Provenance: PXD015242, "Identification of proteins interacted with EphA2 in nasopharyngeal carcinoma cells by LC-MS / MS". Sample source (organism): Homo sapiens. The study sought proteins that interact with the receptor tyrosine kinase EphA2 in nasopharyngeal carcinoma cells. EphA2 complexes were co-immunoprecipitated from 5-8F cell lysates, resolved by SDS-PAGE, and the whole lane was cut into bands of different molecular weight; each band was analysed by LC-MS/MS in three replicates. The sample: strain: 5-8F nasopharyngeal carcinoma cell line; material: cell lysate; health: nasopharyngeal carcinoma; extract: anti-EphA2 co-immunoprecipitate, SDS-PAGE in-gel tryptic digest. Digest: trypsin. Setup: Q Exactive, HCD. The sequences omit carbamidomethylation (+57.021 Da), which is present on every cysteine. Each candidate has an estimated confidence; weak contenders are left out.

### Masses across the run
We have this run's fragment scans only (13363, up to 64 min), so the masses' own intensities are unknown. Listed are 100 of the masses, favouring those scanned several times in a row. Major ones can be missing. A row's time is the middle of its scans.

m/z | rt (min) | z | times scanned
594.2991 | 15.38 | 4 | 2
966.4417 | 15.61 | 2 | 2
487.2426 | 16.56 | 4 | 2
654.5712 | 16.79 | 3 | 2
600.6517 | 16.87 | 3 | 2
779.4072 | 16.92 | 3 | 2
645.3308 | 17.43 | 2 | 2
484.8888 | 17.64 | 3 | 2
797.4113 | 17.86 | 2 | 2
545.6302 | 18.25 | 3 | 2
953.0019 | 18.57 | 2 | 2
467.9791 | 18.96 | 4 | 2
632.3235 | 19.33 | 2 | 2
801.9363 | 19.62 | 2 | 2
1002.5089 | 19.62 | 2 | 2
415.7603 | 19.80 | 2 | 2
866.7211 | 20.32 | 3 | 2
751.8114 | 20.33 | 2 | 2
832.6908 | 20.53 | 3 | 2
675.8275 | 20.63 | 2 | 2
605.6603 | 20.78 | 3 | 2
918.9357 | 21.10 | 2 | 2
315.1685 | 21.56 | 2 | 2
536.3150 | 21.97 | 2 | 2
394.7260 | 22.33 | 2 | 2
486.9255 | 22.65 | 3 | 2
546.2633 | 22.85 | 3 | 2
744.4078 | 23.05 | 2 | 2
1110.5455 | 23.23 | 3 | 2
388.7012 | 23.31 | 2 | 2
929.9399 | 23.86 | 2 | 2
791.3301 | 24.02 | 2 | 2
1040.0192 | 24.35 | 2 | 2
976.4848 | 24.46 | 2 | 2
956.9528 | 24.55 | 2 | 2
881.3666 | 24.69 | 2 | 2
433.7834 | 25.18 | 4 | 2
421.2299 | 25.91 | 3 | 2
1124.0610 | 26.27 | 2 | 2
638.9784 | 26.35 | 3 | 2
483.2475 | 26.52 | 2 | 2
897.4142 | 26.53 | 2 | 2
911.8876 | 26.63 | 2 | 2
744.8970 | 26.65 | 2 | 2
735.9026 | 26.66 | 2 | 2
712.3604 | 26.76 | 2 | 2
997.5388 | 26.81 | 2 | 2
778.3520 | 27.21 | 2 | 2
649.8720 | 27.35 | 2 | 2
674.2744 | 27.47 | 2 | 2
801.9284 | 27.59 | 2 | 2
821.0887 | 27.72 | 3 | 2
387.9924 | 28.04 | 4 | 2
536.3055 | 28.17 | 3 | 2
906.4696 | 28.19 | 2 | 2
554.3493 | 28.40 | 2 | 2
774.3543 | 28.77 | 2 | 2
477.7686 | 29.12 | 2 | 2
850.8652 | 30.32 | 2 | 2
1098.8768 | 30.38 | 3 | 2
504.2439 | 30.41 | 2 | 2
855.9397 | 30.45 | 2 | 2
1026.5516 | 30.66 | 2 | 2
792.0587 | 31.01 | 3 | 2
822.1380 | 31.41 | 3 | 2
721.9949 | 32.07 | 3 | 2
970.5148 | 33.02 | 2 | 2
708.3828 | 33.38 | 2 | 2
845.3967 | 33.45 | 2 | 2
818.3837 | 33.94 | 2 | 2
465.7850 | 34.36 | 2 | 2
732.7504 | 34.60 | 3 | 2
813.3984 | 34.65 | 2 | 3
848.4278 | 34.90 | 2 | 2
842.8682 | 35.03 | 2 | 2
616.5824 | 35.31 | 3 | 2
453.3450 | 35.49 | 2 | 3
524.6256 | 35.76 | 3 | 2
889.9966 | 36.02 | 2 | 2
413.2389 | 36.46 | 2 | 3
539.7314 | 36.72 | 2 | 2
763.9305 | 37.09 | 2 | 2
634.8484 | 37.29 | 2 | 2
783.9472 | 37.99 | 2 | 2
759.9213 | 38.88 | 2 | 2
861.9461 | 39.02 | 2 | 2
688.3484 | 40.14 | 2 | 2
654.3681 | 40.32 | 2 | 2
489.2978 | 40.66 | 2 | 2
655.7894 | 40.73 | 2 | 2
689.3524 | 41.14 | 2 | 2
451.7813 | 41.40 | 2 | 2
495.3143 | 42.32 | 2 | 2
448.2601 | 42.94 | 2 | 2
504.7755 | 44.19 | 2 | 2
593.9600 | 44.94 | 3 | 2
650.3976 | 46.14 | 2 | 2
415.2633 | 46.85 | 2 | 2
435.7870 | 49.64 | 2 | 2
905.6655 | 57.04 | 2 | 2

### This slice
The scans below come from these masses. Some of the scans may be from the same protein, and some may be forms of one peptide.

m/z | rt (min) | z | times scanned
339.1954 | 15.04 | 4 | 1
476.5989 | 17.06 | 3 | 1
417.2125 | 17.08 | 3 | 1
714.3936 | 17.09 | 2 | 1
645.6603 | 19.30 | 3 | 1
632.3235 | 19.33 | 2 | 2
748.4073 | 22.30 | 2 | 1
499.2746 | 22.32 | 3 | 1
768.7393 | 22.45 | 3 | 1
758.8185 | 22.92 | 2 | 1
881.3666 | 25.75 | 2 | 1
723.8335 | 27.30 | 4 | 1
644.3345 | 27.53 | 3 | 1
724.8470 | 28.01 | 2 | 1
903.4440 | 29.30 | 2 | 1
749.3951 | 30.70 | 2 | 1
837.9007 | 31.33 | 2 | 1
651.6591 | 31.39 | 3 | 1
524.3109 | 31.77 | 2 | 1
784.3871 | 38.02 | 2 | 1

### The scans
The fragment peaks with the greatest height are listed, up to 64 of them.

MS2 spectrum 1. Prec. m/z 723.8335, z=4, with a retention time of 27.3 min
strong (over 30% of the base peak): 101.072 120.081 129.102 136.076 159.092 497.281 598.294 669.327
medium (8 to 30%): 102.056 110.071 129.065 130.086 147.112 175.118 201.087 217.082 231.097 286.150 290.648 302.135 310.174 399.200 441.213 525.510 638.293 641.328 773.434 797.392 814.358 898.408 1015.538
ID: ERPSQAQTEAFWENKQM[+15.9949]ENNFYK isolated at M+1
Confidence: high
Source protein: DNA excision repair protein ERCC-6 (ERCC6, Q03468)
Identified fragments: imm Q = 101.072 | a1 = 102.056 | imm F = 120.081 | y1-H2O = 129.102 | y1-NH3 = 130.086 | imm Y = 136.076 | y1 = 147.112 | imm W = 159.092 | internal EA = 201.087 | internal TE = 231.097 | b2 = 286.150 | b5-H2O++ = 290.648 | internal TEA = 302.135 | y2 = 310.174 | b7++ = 399.200 | b8-NH3++ = 441.213 | b5 = 598.294 | b6 = 669.327 | b7 = 797.392 | y6 = 814.358

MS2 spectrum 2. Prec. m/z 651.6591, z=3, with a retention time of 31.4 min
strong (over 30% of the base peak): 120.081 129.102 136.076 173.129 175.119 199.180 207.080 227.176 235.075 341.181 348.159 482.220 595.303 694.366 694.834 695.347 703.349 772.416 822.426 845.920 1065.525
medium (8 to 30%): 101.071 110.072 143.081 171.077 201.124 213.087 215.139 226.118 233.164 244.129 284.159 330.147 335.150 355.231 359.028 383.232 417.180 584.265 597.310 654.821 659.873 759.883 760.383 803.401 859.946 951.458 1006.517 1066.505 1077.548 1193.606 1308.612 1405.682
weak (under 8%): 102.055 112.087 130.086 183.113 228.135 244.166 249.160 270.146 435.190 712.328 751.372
ID: M[+15.9949]SLSLPDKNEQVLFCR
Confidence: very high
Source protein: DNA excision repair protein ERCC-6 (ERCC6, Q03468)
Identified fragments: imm Q = 101.071 | imm E = 102.055 | imm R-NH3 = 112.087 | imm F = 120.081 | b2-CH4SO = 171.077 | internal SL-CO = 173.129 | y1 = 175.119 | internal SL-H2O = 183.113 | internal SL = 201.124 | a2 = 207.080 | internal PD = 213.087 | internal QV = 228.135 | b2 = 235.075 | internal DK = 244.129 | b3-CH4SO = 284.159 | b3-H2O = 330.147 | y2 = 335.150 | internal PDK = 341.181 | b3 = 348.159 | b4-H2O = 417.180 | b4 = 435.190 | y3 = 482.220 | internal PDKNE = 584.265 | y4 = 595.303 | y9++ = 597.310 | y10++ = 654.821 | y5 = 694.366 | y11-NH3++ = 694.834 | y11++ = 703.349 | internal PDKNEQ = 712.328 | y12-NH3++ = 751.372 | y12++ = 759.883 | y13++ = 803.401 | y6 = 822.426 | y14++ = 859.946 | y7 = 951.458 | y8 = 1065.525 | y9 = 1193.606 | y10 = 1308.612 | y11 = 1405.682

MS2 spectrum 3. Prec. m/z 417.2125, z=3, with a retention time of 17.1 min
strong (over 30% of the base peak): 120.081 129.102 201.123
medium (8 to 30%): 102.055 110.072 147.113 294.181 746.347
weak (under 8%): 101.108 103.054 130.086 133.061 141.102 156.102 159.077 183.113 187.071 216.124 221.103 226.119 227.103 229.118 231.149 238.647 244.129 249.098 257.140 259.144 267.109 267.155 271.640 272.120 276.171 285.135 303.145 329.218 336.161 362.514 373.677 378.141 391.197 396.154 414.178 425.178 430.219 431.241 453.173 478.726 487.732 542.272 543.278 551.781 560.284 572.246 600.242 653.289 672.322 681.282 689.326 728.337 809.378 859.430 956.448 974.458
ID: FKDLGEEHFK
Confidence: very high
Source protein: Albumin (ALB, P02769, Bos taurus), a common contaminant
Identified fragments: imm K = 101.108 | imm E = 102.055 | imm H = 110.072 | imm F = 120.081 | y1-H2O = 129.102 | y1-NH3 = 130.086 | y1 = 147.113 | internal GE-CO = 159.077 | internal GE = 187.071 | internal DL-CO = 201.123 | y3++ = 216.124 | internal DL = 229.118 | b4-NH3++ = 244.129 | internal EH-H2O = 249.098 | internal HF-CO = 257.140 | b2-NH3 = 259.144 | internal EH = 267.109 | y4-H2O++ = 271.640 | b2 = 276.171 | internal HF = 285.135 | y2 = 294.181 | y5-H2O++ = 336.161 | y6++ = 373.677 | internal EEH-H2O = 378.141 | b3 = 391.197 | internal EEH = 396.154 | internal EHF = 414.178 | y7++ = 430.219 | y3 = 431.241 | internal GEEH = 453.173 | b8++ = 478.726 | y8++ = 487.732 | y4-H2O = 542.272 | y9++ = 551.781 | y4 = 560.284 | y5 = 689.326 | y6-H2O = 728.337 | y6 = 746.347 | y7 = 859.430 | b8 = 956.448 | y8 = 974.458

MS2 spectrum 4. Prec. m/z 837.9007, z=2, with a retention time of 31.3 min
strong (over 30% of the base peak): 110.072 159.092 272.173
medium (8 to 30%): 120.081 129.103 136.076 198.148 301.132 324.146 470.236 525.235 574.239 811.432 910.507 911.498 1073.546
ID: YDWHYVILDEGHK
Confidence: high
Source protein: DNA excision repair protein ERCC-6 (ERCC6, Q03468)
Identified fragments: imm H = 110.072 | y1-H2O = 129.103 | imm Y = 136.076 | imm W = 159.092 | internal HY = 301.132 | internal WH = 324.146 | y4 = 470.236 | y7 = 811.432 | y8 = 910.507 | y9 = 1073.546

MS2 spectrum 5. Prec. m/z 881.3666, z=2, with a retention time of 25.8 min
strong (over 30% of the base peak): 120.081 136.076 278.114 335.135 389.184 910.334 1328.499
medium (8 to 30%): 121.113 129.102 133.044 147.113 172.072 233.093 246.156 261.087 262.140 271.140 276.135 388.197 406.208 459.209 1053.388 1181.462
ID: YNGVFQE[+14.0157]CCQAEDK
Confidence: high
Source protein: Albumin (ALB, P02769, Bos taurus), a common contaminant
Identified fragments: imm F = 120.081 | y1-H2O = 129.102 | imm C(cam) = 133.044 | imm Y = 136.076 | y1 = 147.113 | internal NG = 172.072 | b2-NH3 = 261.087 | y2 = 262.140 | internal NGV = 271.140 | internal FQ = 276.135 | b2 = 278.114 | b3 = 335.135 | y7 = 910.334 | y8 = 1053.388 | y9 = 1181.462 | y10 = 1328.499

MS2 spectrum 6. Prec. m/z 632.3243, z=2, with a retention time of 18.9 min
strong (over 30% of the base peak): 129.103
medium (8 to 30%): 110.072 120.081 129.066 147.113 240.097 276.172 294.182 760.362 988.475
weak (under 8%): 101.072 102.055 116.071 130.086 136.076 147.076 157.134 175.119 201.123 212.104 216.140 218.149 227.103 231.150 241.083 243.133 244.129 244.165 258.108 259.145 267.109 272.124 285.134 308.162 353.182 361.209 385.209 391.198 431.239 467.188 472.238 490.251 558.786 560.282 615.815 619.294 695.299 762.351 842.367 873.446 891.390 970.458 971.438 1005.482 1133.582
Compared with scan 3, this peptide measures about 14.02 Da heavier. The peaks in common include that scan's b2, b3, y1, y2, y3 and y4. Shifted by that mass, divided by the ion's charge: scan 3's b8 to 970.458, y6 to 760.362, y7 to 873.446, y8 to 988.475, y9++ to 558.786.
ID: FKDLGE[+14.0157]EHFK
Confidence: high
Source protein: Albumin (ALB, P02769, Bos taurus), a common contaminant
Identified fragments: imm E = 102.055 | imm H = 110.072 | imm F = 120.081 | y1-H2O = 129.103 | y1-NH3 = 130.086 | y1 = 147.113 | b2-NH3 = 259.145 | b2 = 276.172 | y2 = 294.182 | b3 = 391.198 | y3 = 431.239 | internal GE[+14.0157]EH = 467.188 | y9++ = 558.786 | y4 = 560.282 | y6 = 760.362 | y7 = 873.446 | b8 = 970.458 | y8-NH3 = 971.438 | y8 = 988.475

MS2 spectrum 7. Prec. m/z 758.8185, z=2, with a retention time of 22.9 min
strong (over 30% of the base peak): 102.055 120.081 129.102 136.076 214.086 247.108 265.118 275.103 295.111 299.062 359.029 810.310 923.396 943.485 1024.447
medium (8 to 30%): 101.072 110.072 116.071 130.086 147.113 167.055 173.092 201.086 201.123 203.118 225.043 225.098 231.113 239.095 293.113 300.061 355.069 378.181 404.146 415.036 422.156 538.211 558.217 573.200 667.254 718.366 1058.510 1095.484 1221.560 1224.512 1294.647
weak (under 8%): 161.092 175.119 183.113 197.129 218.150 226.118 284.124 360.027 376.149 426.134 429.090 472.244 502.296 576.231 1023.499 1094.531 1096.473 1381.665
ID: EYEATLE[+14.0157]ECCAK
Confidence: high
Source protein: Albumin (ALB, P02769, Bos taurus), a common contaminant
Identified fragments: a1 = 102.055 | y1-H2O = 129.102 | y1-NH3 = 130.086 | imm Y = 136.076 | y1 = 147.113 | y2-NH3 = 201.123 | y2 = 218.150 | a2 = 265.118 | b2-H2O = 275.103 | b2 = 293.113 | y3 = 378.181 | b3-H2O = 404.146 | b3 = 422.156 | y4 = 538.211 | b5-H2O = 576.231 | y5 = 667.254 | y6 = 810.310 | y7 = 923.396 | y8 = 1024.447 | y9 = 1095.484

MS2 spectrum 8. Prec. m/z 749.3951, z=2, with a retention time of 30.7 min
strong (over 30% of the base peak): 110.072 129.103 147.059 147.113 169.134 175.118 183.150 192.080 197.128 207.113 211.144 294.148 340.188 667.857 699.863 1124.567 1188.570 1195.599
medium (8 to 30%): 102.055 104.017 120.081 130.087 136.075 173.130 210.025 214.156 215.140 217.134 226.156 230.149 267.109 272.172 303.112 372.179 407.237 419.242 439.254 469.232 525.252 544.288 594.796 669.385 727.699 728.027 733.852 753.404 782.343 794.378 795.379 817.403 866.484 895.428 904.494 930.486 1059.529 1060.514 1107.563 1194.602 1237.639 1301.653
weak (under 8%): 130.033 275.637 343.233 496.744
ID: VPLEELCLHIM[+15.9949]K
Confidence: very high
Source protein: ATP-dependent RNA helicase DHX29 (DHX29, Q7Z478)
Identified fragments: imm E = 102.055 | imm H = 110.072 | y1-H2O = 129.103 | y1-NH3 = 130.087 | y1 = 147.113 | a2 = 169.134 | b2 = 197.128 | y2-CH4SO = 230.149 | y2 = 294.148 | internal PLE = 340.188 | y3-CH4SO = 343.233 | internal LEE = 372.179 | b4 = 439.254 | y4 = 544.288 | y9++ = 594.796 | y11-CH4SO++ = 667.857 | y11++ = 699.863 | y6-CH4SO = 753.404 | y6 = 817.403 | y7-CH4SO = 866.484 | y7 = 930.486 | y8 = 1059.529 | y9-CH4SO = 1124.567 | y9 = 1188.570 | y10 = 1301.653

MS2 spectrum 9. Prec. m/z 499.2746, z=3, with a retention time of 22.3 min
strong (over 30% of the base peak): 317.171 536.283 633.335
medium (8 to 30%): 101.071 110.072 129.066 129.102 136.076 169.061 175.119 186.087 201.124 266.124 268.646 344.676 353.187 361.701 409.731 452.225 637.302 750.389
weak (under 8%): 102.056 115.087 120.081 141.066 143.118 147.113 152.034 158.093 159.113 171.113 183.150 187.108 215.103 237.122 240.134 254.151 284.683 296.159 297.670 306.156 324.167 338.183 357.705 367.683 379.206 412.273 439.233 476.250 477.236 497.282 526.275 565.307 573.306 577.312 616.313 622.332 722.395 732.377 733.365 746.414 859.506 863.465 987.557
ID: GQSVHQLLPPTYR
Confidence: very high
Source protein: ATP-dependent RNA helicase DHX29 (DHX29, Q7Z478)
Identified fragments: imm Q = 101.071 | imm H = 110.072 | imm Y = 136.076 | a2 = 158.093 | internal SV-CO = 159.113 | b2-NH3 = 169.061 | y1 = 175.119 | b2 = 186.087 | internal SV = 187.108 | internal HQ = 266.124 | y4++ = 268.646 | internal PPT = 296.159 | internal SVH-H2O = 306.156 | y5++ = 317.171 | internal SVH = 324.167 | y2 = 338.183 | internal HQL = 379.206 | y3 = 439.233 | internal QSVH = 452.225 | y4 = 536.283 | y5-NH3 = 616.313 | y5 = 633.335 | b6 = 637.302 | a7 = 722.395 | b7-H2O = 732.377 | b7-NH3 = 733.365 | y6 = 746.414 | b7 = 750.389 | y7 = 859.506 | b8 = 863.465 | y8 = 987.557

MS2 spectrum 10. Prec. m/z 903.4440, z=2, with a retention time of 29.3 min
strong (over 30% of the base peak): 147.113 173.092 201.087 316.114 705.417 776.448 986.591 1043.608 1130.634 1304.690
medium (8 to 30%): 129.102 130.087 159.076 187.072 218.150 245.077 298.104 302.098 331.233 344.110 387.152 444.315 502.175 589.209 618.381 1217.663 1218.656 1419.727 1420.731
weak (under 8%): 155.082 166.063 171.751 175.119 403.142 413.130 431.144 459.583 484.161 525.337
ID: AEDADSSSGPLASSSLLAK
Confidence: very high
Source protein: DNA excision repair protein ERCC-6 (ERCC6, Q03468)
Identified fragments: y1-H2O = 129.102 | y1-NH3 = 130.087 | y1 = 147.113 | internal GP = 155.082 | internal AS = 159.076 | a2 = 173.092 | internal DA = 187.072 | b2 = 201.087 | y2 = 218.150 | internal ED = 245.077 | b3-H2O = 298.104 | internal DAD = 302.098 | b3 = 316.114 | y3 = 331.233 | b4 = 387.152 | internal EDAD = 431.144 | y4 = 444.315 | b5-H2O = 484.161 | b5 = 502.175 | b6 = 589.209 | y6 = 618.381 | y7 = 705.417 | y8 = 776.448 | y10 = 986.591 | y11 = 1043.608 | y12 = 1130.634 | y13 = 1217.663 | y13 isotope = 1218.656 | y14 = 1304.690 | y15 = 1419.727 | y15 isotope = 1420.731

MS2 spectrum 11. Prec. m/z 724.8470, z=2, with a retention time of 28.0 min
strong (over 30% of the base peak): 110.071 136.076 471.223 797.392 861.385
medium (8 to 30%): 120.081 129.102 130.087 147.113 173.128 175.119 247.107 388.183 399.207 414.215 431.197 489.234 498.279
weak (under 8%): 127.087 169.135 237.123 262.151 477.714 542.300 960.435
ID: [-17.0265]-QLYTVTM[+15.9949]DVHSR
Confidence: very high
Source protein: RNA cytidine acetyltransferase (NAT10, Q9H0A0)
Identified fragments: imm H = 110.071 | imm Y = 136.076 | y1 = 175.119 | y2 = 262.151 | b3 = 388.183 | y3 = 399.207 | y7++ = 431.197 | b4-H2O = 471.223 | b4 = 489.234 | y4 = 498.279 | y7-CH4SO = 797.392 | y7 = 861.385

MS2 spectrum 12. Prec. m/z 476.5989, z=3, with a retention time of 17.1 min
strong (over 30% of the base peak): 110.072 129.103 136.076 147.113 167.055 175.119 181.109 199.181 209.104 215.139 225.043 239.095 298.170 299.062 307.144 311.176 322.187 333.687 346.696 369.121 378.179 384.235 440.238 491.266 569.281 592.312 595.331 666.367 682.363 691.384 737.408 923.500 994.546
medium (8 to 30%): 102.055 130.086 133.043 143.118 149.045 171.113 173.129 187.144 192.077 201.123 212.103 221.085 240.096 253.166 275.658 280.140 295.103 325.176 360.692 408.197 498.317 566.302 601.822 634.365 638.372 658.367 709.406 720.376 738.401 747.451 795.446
ID: IRNPNAAVTLACK
Confidence: very high
Source protein: DNA excision repair protein ERCC-6 (ERCC6, Q03468)
Identified fragments: y1-H2O = 129.103 | y1-NH3 = 130.086 | imm C(cam) = 133.043 | y1 = 147.113 | b2-NH3 = 253.166 | b5++ = 298.170 | y2 = 307.144 | b6-NH3++ = 325.176 | b6++ = 333.687 | b7-NH3++ = 360.692 | y3 = 378.179 | b3 = 384.235 | y4 = 491.266 | y5 = 592.312 | b5 = 595.331 | a6 = 638.372 | b6 = 666.367 | y6 = 691.384 | a7 = 709.406 | b7-NH3 = 720.376 | b7 = 737.408

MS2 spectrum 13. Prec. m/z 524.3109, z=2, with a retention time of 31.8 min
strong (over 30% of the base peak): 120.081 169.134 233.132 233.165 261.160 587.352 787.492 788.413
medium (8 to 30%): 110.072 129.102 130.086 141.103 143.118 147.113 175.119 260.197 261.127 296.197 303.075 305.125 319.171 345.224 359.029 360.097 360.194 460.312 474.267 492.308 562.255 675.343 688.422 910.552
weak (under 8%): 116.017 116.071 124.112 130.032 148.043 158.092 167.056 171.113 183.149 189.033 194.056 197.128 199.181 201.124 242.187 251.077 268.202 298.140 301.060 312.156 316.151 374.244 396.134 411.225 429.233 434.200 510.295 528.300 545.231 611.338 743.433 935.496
ID: M[+15.9949]IVVESLLK
Confidence: very high
Source protein: DNA excision repair protein ERCC-6 (ERCC6, Q03468)
Identified fragments: y1-H2O = 129.102 | y1-NH3 = 130.086 | y1 = 147.113 | b2-CH4SO = 197.128 | a2 = 233.132 | y2-H2O = 242.187 | y2 = 260.197 | b2 = 261.127 | b3-CH4SO = 296.197 | internal VES-H2O = 298.140 | internal VES = 316.151 | b3 = 360.194 | internal VESL = 429.233 | y4 = 460.312 | p-CH4SO++ = 492.308 | b6-CH4SO = 611.338 | b6 = 675.343 | y6 = 688.422 | y7 = 787.492

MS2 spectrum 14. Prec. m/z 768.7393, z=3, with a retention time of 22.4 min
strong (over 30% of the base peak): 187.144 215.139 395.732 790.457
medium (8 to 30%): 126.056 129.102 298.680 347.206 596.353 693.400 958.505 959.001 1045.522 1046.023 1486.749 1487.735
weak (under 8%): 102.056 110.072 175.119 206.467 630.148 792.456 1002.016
ID: TLARPGPEPAPATDERDRVQK
Confidence: low
Source protein: Plectin (PLEC, Q15149), if the peptide is right
Identified fragments: imm E = 102.056 | y1-H2O = 129.102 | a2 = 187.144 | b2 = 215.139 | b6++ = 298.680 | b7++ = 347.206 | b6 = 596.353 | b7 = 693.400

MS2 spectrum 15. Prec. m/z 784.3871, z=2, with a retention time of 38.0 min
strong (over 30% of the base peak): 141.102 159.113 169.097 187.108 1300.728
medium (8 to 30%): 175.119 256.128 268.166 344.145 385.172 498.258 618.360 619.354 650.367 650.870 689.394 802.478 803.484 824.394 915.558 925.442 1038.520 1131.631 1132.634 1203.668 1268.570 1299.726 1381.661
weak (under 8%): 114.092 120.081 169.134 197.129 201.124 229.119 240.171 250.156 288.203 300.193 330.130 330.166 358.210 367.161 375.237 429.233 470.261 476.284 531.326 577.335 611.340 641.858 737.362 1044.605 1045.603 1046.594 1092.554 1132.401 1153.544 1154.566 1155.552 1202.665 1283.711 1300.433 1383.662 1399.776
ID: SVLDDLTSCTTSLR
Confidence: very high
Source protein: DNA excision repair protein ERCC-6 (ERCC6, Q03468)
Identified fragments: a2 = 159.113 | b2-H2O = 169.097 | y1 = 175.119 | b2 = 187.108 | internal SL = 201.124 | internal LD = 229.119 | y2 = 288.203 | b3 = 300.193 | internal DLT = 330.166 | internal LDD = 344.145 | y3-NH3 = 358.210 | y3 = 375.237 | y4 = 476.284 | y5 = 577.335 | y6 = 737.362 | y7 = 824.394 | y8 = 925.442 | y9 = 1038.520 | y10 = 1153.544 | y11 = 1268.570 | y12 = 1381.661
Apparently also in the isolation window: APVPASELLASGVLSR, charge 2, m/z 783.95; its peaks: b3 = 268.166 | y5 = 531.326 | y6 = 618.360 | y7 = 689.394 | y8 = 802.478 | y9 = 915.558 | y10 = 1044.605 | y11 = 1131.631 | y13 = 1299.726

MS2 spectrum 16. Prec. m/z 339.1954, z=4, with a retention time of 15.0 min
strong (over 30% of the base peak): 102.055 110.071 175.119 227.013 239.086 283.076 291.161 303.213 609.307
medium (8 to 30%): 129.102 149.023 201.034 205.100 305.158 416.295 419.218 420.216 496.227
ID: HRDSIVETLKR
Confidence: very high
Source protein: ATP-dependent RNA helicase DHX29 (DHX29, Q7Z478)
Identified fragments: imm E = 102.055 | imm H = 110.071 | y1 = 175.119 | b3++ = 205.100 | y2 = 303.213 | b5++ = 305.158 | y3 = 416.295 | b7++ = 419.218 | b4 = 496.227 | b5 = 609.307

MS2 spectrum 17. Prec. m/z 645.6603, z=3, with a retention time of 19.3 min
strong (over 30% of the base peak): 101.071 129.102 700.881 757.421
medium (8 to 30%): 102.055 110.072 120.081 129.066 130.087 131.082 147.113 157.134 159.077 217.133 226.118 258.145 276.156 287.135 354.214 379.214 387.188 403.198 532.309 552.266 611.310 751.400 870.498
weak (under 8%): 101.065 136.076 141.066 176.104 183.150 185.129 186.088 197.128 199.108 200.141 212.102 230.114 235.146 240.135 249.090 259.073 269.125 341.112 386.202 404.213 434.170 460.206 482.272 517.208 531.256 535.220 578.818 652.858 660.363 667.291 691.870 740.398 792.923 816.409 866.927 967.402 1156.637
ID: TGQM[+15.9949]TPFGTQIPQKQEK
Confidence: very high
Source protein: DNA excision repair protein ERCC-6 (ERCC6, Q03468)
Identified fragments: imm Q = 101.071 | imm E = 102.055 | imm F = 120.081 | y1-H2O = 129.102 | y1-NH3 = 130.087 | a2 = 131.082 | b2-H2O = 141.066 | y1 = 147.113 | b2 = 159.077 | internal GQ = 186.088 | internal TP = 199.108 | internal TQ-H2O = 212.102 | internal PQ = 226.118 | internal TQ = 230.114 | internal M[+15.9949]T = 249.090 | y2-H2O = 258.145 | b3-H2O = 269.125 | y2 = 276.156 | b3 = 287.135 | internal PQK = 354.214 | y6++ = 379.214 | y3-H2O = 386.202 | y3-NH3 = 387.188 | internal TPFG = 403.198 | y3 = 404.213 | b4 = 434.170 | internal PQKQ = 482.272 | b5-H2O = 517.208 | internal PFGTQ = 531.256 | y4 = 532.309 | b5 = 535.220 | y10++ = 578.818 | y5 = 660.363 | y12-H2O++ = 691.870 | y12++ = 700.881 | y6-NH3 = 740.398 | y13++ = 751.400 | y6 = 757.421 | y14-NH3++ = 816.409 | y7 = 870.498 | y10 = 1156.637

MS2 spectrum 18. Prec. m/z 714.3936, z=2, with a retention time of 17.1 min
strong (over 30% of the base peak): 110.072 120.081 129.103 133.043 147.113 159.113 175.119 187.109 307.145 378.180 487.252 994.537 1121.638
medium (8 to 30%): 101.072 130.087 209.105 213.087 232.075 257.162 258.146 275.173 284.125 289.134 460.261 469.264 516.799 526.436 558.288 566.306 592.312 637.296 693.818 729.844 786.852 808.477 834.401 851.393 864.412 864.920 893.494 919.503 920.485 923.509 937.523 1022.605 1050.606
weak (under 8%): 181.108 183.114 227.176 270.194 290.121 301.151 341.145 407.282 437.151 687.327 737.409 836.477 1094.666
The same neutral mass as scan 12, at another charge and at about the same time. Shared peaks include scan 12's b7, y1, y2, y3 and y5.
ID: IRNPNAAVTLACK
Confidence: very high
Source protein: DNA excision repair protein ERCC-6 (ERCC6, Q03468)
Identified fragments: y1-H2O = 129.103 | y1-NH3 = 130.087 | imm C(cam) = 133.043 | y1 = 147.113 | b2 = 270.194 | y2-H2O = 289.134 | y2-NH3 = 290.121 | y2 = 307.145 | y3 = 378.180 | b9-H2O++ = 460.261 | b9++ = 469.264 | b10-H2O++ = 516.799 | y5 = 592.312 | b7 = 737.409 | a8 = 808.477 | b8 = 836.477 | b9-H2O = 919.503 | b9-NH3 = 920.485 | b9 = 937.523 | a10 = 1022.605 | b10 = 1050.606 | b11 = 1121.638
Apparently also in the isolation window: SVEDVRPHHTDANNQSACFEAPDQK, charge 4, m/z 713.82; its peaks: b2 = 187.109 | y2 = 275.173 | y4 = 487.252 | y5 = 558.288 | y6 = 687.327 | y7 = 834.401

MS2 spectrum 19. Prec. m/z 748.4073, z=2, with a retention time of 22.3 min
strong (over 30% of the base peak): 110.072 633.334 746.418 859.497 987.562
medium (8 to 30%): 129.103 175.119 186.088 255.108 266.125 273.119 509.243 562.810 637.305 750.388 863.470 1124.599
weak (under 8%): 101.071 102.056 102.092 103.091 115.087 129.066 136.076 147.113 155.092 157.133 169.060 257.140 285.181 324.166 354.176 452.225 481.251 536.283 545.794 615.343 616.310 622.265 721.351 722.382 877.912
Same neutral mass as scan 9, at another charge and at about the same time. Shared peaks include that scan's b7, b8, y1, y4, y5, y6, y7 and y8.
ID: GQSVHQLLPPTYR
Confidence: very high
Source protein: ATP-dependent RNA helicase DHX29 (DHX29, Q7Z478)
Identified fragments: imm Q = 101.071 | imm H = 110.072 | imm Y = 136.076 | b2-NH3 = 169.060 | y1 = 175.119 | b2 = 186.088 | b3-H2O = 255.108 | internal HQ = 266.125 | b3 = 273.119 | internal SVH = 324.166 | b4-H2O = 354.176 | internal QSVH = 452.225 | a5 = 481.251 | b5 = 509.243 | y4 = 536.283 | y9++ = 562.810 | y5-NH3 = 616.310 | y5 = 633.334 | b6 = 637.305 | y6 = 746.418 | b7 = 750.388 | y7 = 859.497 | b8 = 863.470 | y8 = 987.562

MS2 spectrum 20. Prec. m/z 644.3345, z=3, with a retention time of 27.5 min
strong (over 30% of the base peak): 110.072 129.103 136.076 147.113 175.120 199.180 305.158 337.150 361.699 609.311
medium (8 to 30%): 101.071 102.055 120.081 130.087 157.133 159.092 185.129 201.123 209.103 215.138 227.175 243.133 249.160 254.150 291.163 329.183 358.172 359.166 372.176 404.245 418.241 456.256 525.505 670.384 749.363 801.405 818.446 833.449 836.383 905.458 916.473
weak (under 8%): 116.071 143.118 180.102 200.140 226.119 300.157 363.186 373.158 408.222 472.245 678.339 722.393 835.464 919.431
ID: RSDLHLILM[+15.9949]SATVDSEK
Confidence: very high
Source protein: ATP-dependent RNA helicase DHX29 (DHX29, Q7Z478)
Identified fragments: imm E = 102.055 | imm H = 110.072 | y1-H2O = 129.103 | y1-NH3 = 130.087 | y1 = 147.113 | b5++ = 305.158 | b3 = 359.166 | b6++ = 361.699 | y3 = 363.186 | b7++ = 418.241 | b4 = 472.245 | b5 = 609.311 | y6 = 678.339 | b6 = 722.393 | y7 = 749.363 | b7-NH3 = 818.446 | b7 = 835.464 | y8 = 836.383 | y9-CH4SO = 919.431

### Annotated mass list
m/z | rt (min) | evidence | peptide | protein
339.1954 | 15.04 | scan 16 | HRDSIVETLKR | DHX29
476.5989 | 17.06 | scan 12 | IRNPNAAVTLACK | ERCC6
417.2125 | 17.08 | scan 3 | FKDLGEEHFK | ALB of Bos taurus, a contaminant
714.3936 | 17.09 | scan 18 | IRNPNAAVTLACK | ERCC6
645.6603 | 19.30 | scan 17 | TGQM[+15.9949]TPFGTQIPQKQEK | ERCC6
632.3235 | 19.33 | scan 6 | FKDLGE[+14.0157]EHFK | ALB of Bos taurus, a contaminant
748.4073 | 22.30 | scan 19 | GQSVHQLLPPTYR | DHX29
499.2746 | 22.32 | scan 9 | GQSVHQLLPPTYR | DHX29
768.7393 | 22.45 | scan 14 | TLARPGPEPAPATDERDRVQK (uncertain) | PLEC, if the peptide is right
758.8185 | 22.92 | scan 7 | EYEATLE[+14.0157]ECCAK | ALB of Bos taurus, a contaminant
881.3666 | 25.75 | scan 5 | YNGVFQE[+14.0157]CCQAEDK | ALB of Bos taurus, a contaminant
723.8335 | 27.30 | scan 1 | ERPSQAQTEAFWENKQM[+15.9949]ENNFYK isolated at M+1 | ERCC6
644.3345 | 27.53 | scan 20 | RSDLHLILM[+15.9949]SATVDSEK | DHX29
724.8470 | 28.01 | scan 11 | [-17.0265]-QLYTVTM[+15.9949]DVHSR | NAT10
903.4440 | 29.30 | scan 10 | AEDADSSSGPLASSSLLAK | ERCC6
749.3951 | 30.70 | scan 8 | VPLEELCLHIM[+15.9949]K | DHX29
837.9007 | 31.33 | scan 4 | YDWHYVILDEGHK | ERCC6
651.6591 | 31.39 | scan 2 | M[+15.9949]SLSLPDKNEQVLFCR | ERCC6
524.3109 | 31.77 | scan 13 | M[+15.9949]IVVESLLK | ERCC6
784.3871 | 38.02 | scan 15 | SVLDDLTSCTTSLR | ERCC6

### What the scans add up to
- Scans 1, 2, 4, 10, 12, 13, 15, 17 and 18: 8 peptides of DNA excision repair protein ERCC-6 (ERCC6, Q03468). These scans cover residues 135-148, 242-258, 638-663, 752-767, 841-849, 1158-1180 and 1374-1392 of its 1493 residues.
- Scans 3, 5, 6 and 7: 3 peptides of Albumin (ALB, P02769, Bos taurus), a common contaminant. These scans cover residues 35-44, 184-197 and 375-386 of its 607 residues.
- Scans 8, 9, 16, 19 and 20: 4 peptides of ATP-dependent RNA helicase DHX29 (DHX29, Q7Z478). These scans cover residues 451-463, 577-587, 725-741 and 1013-1024 of its 1369 residues.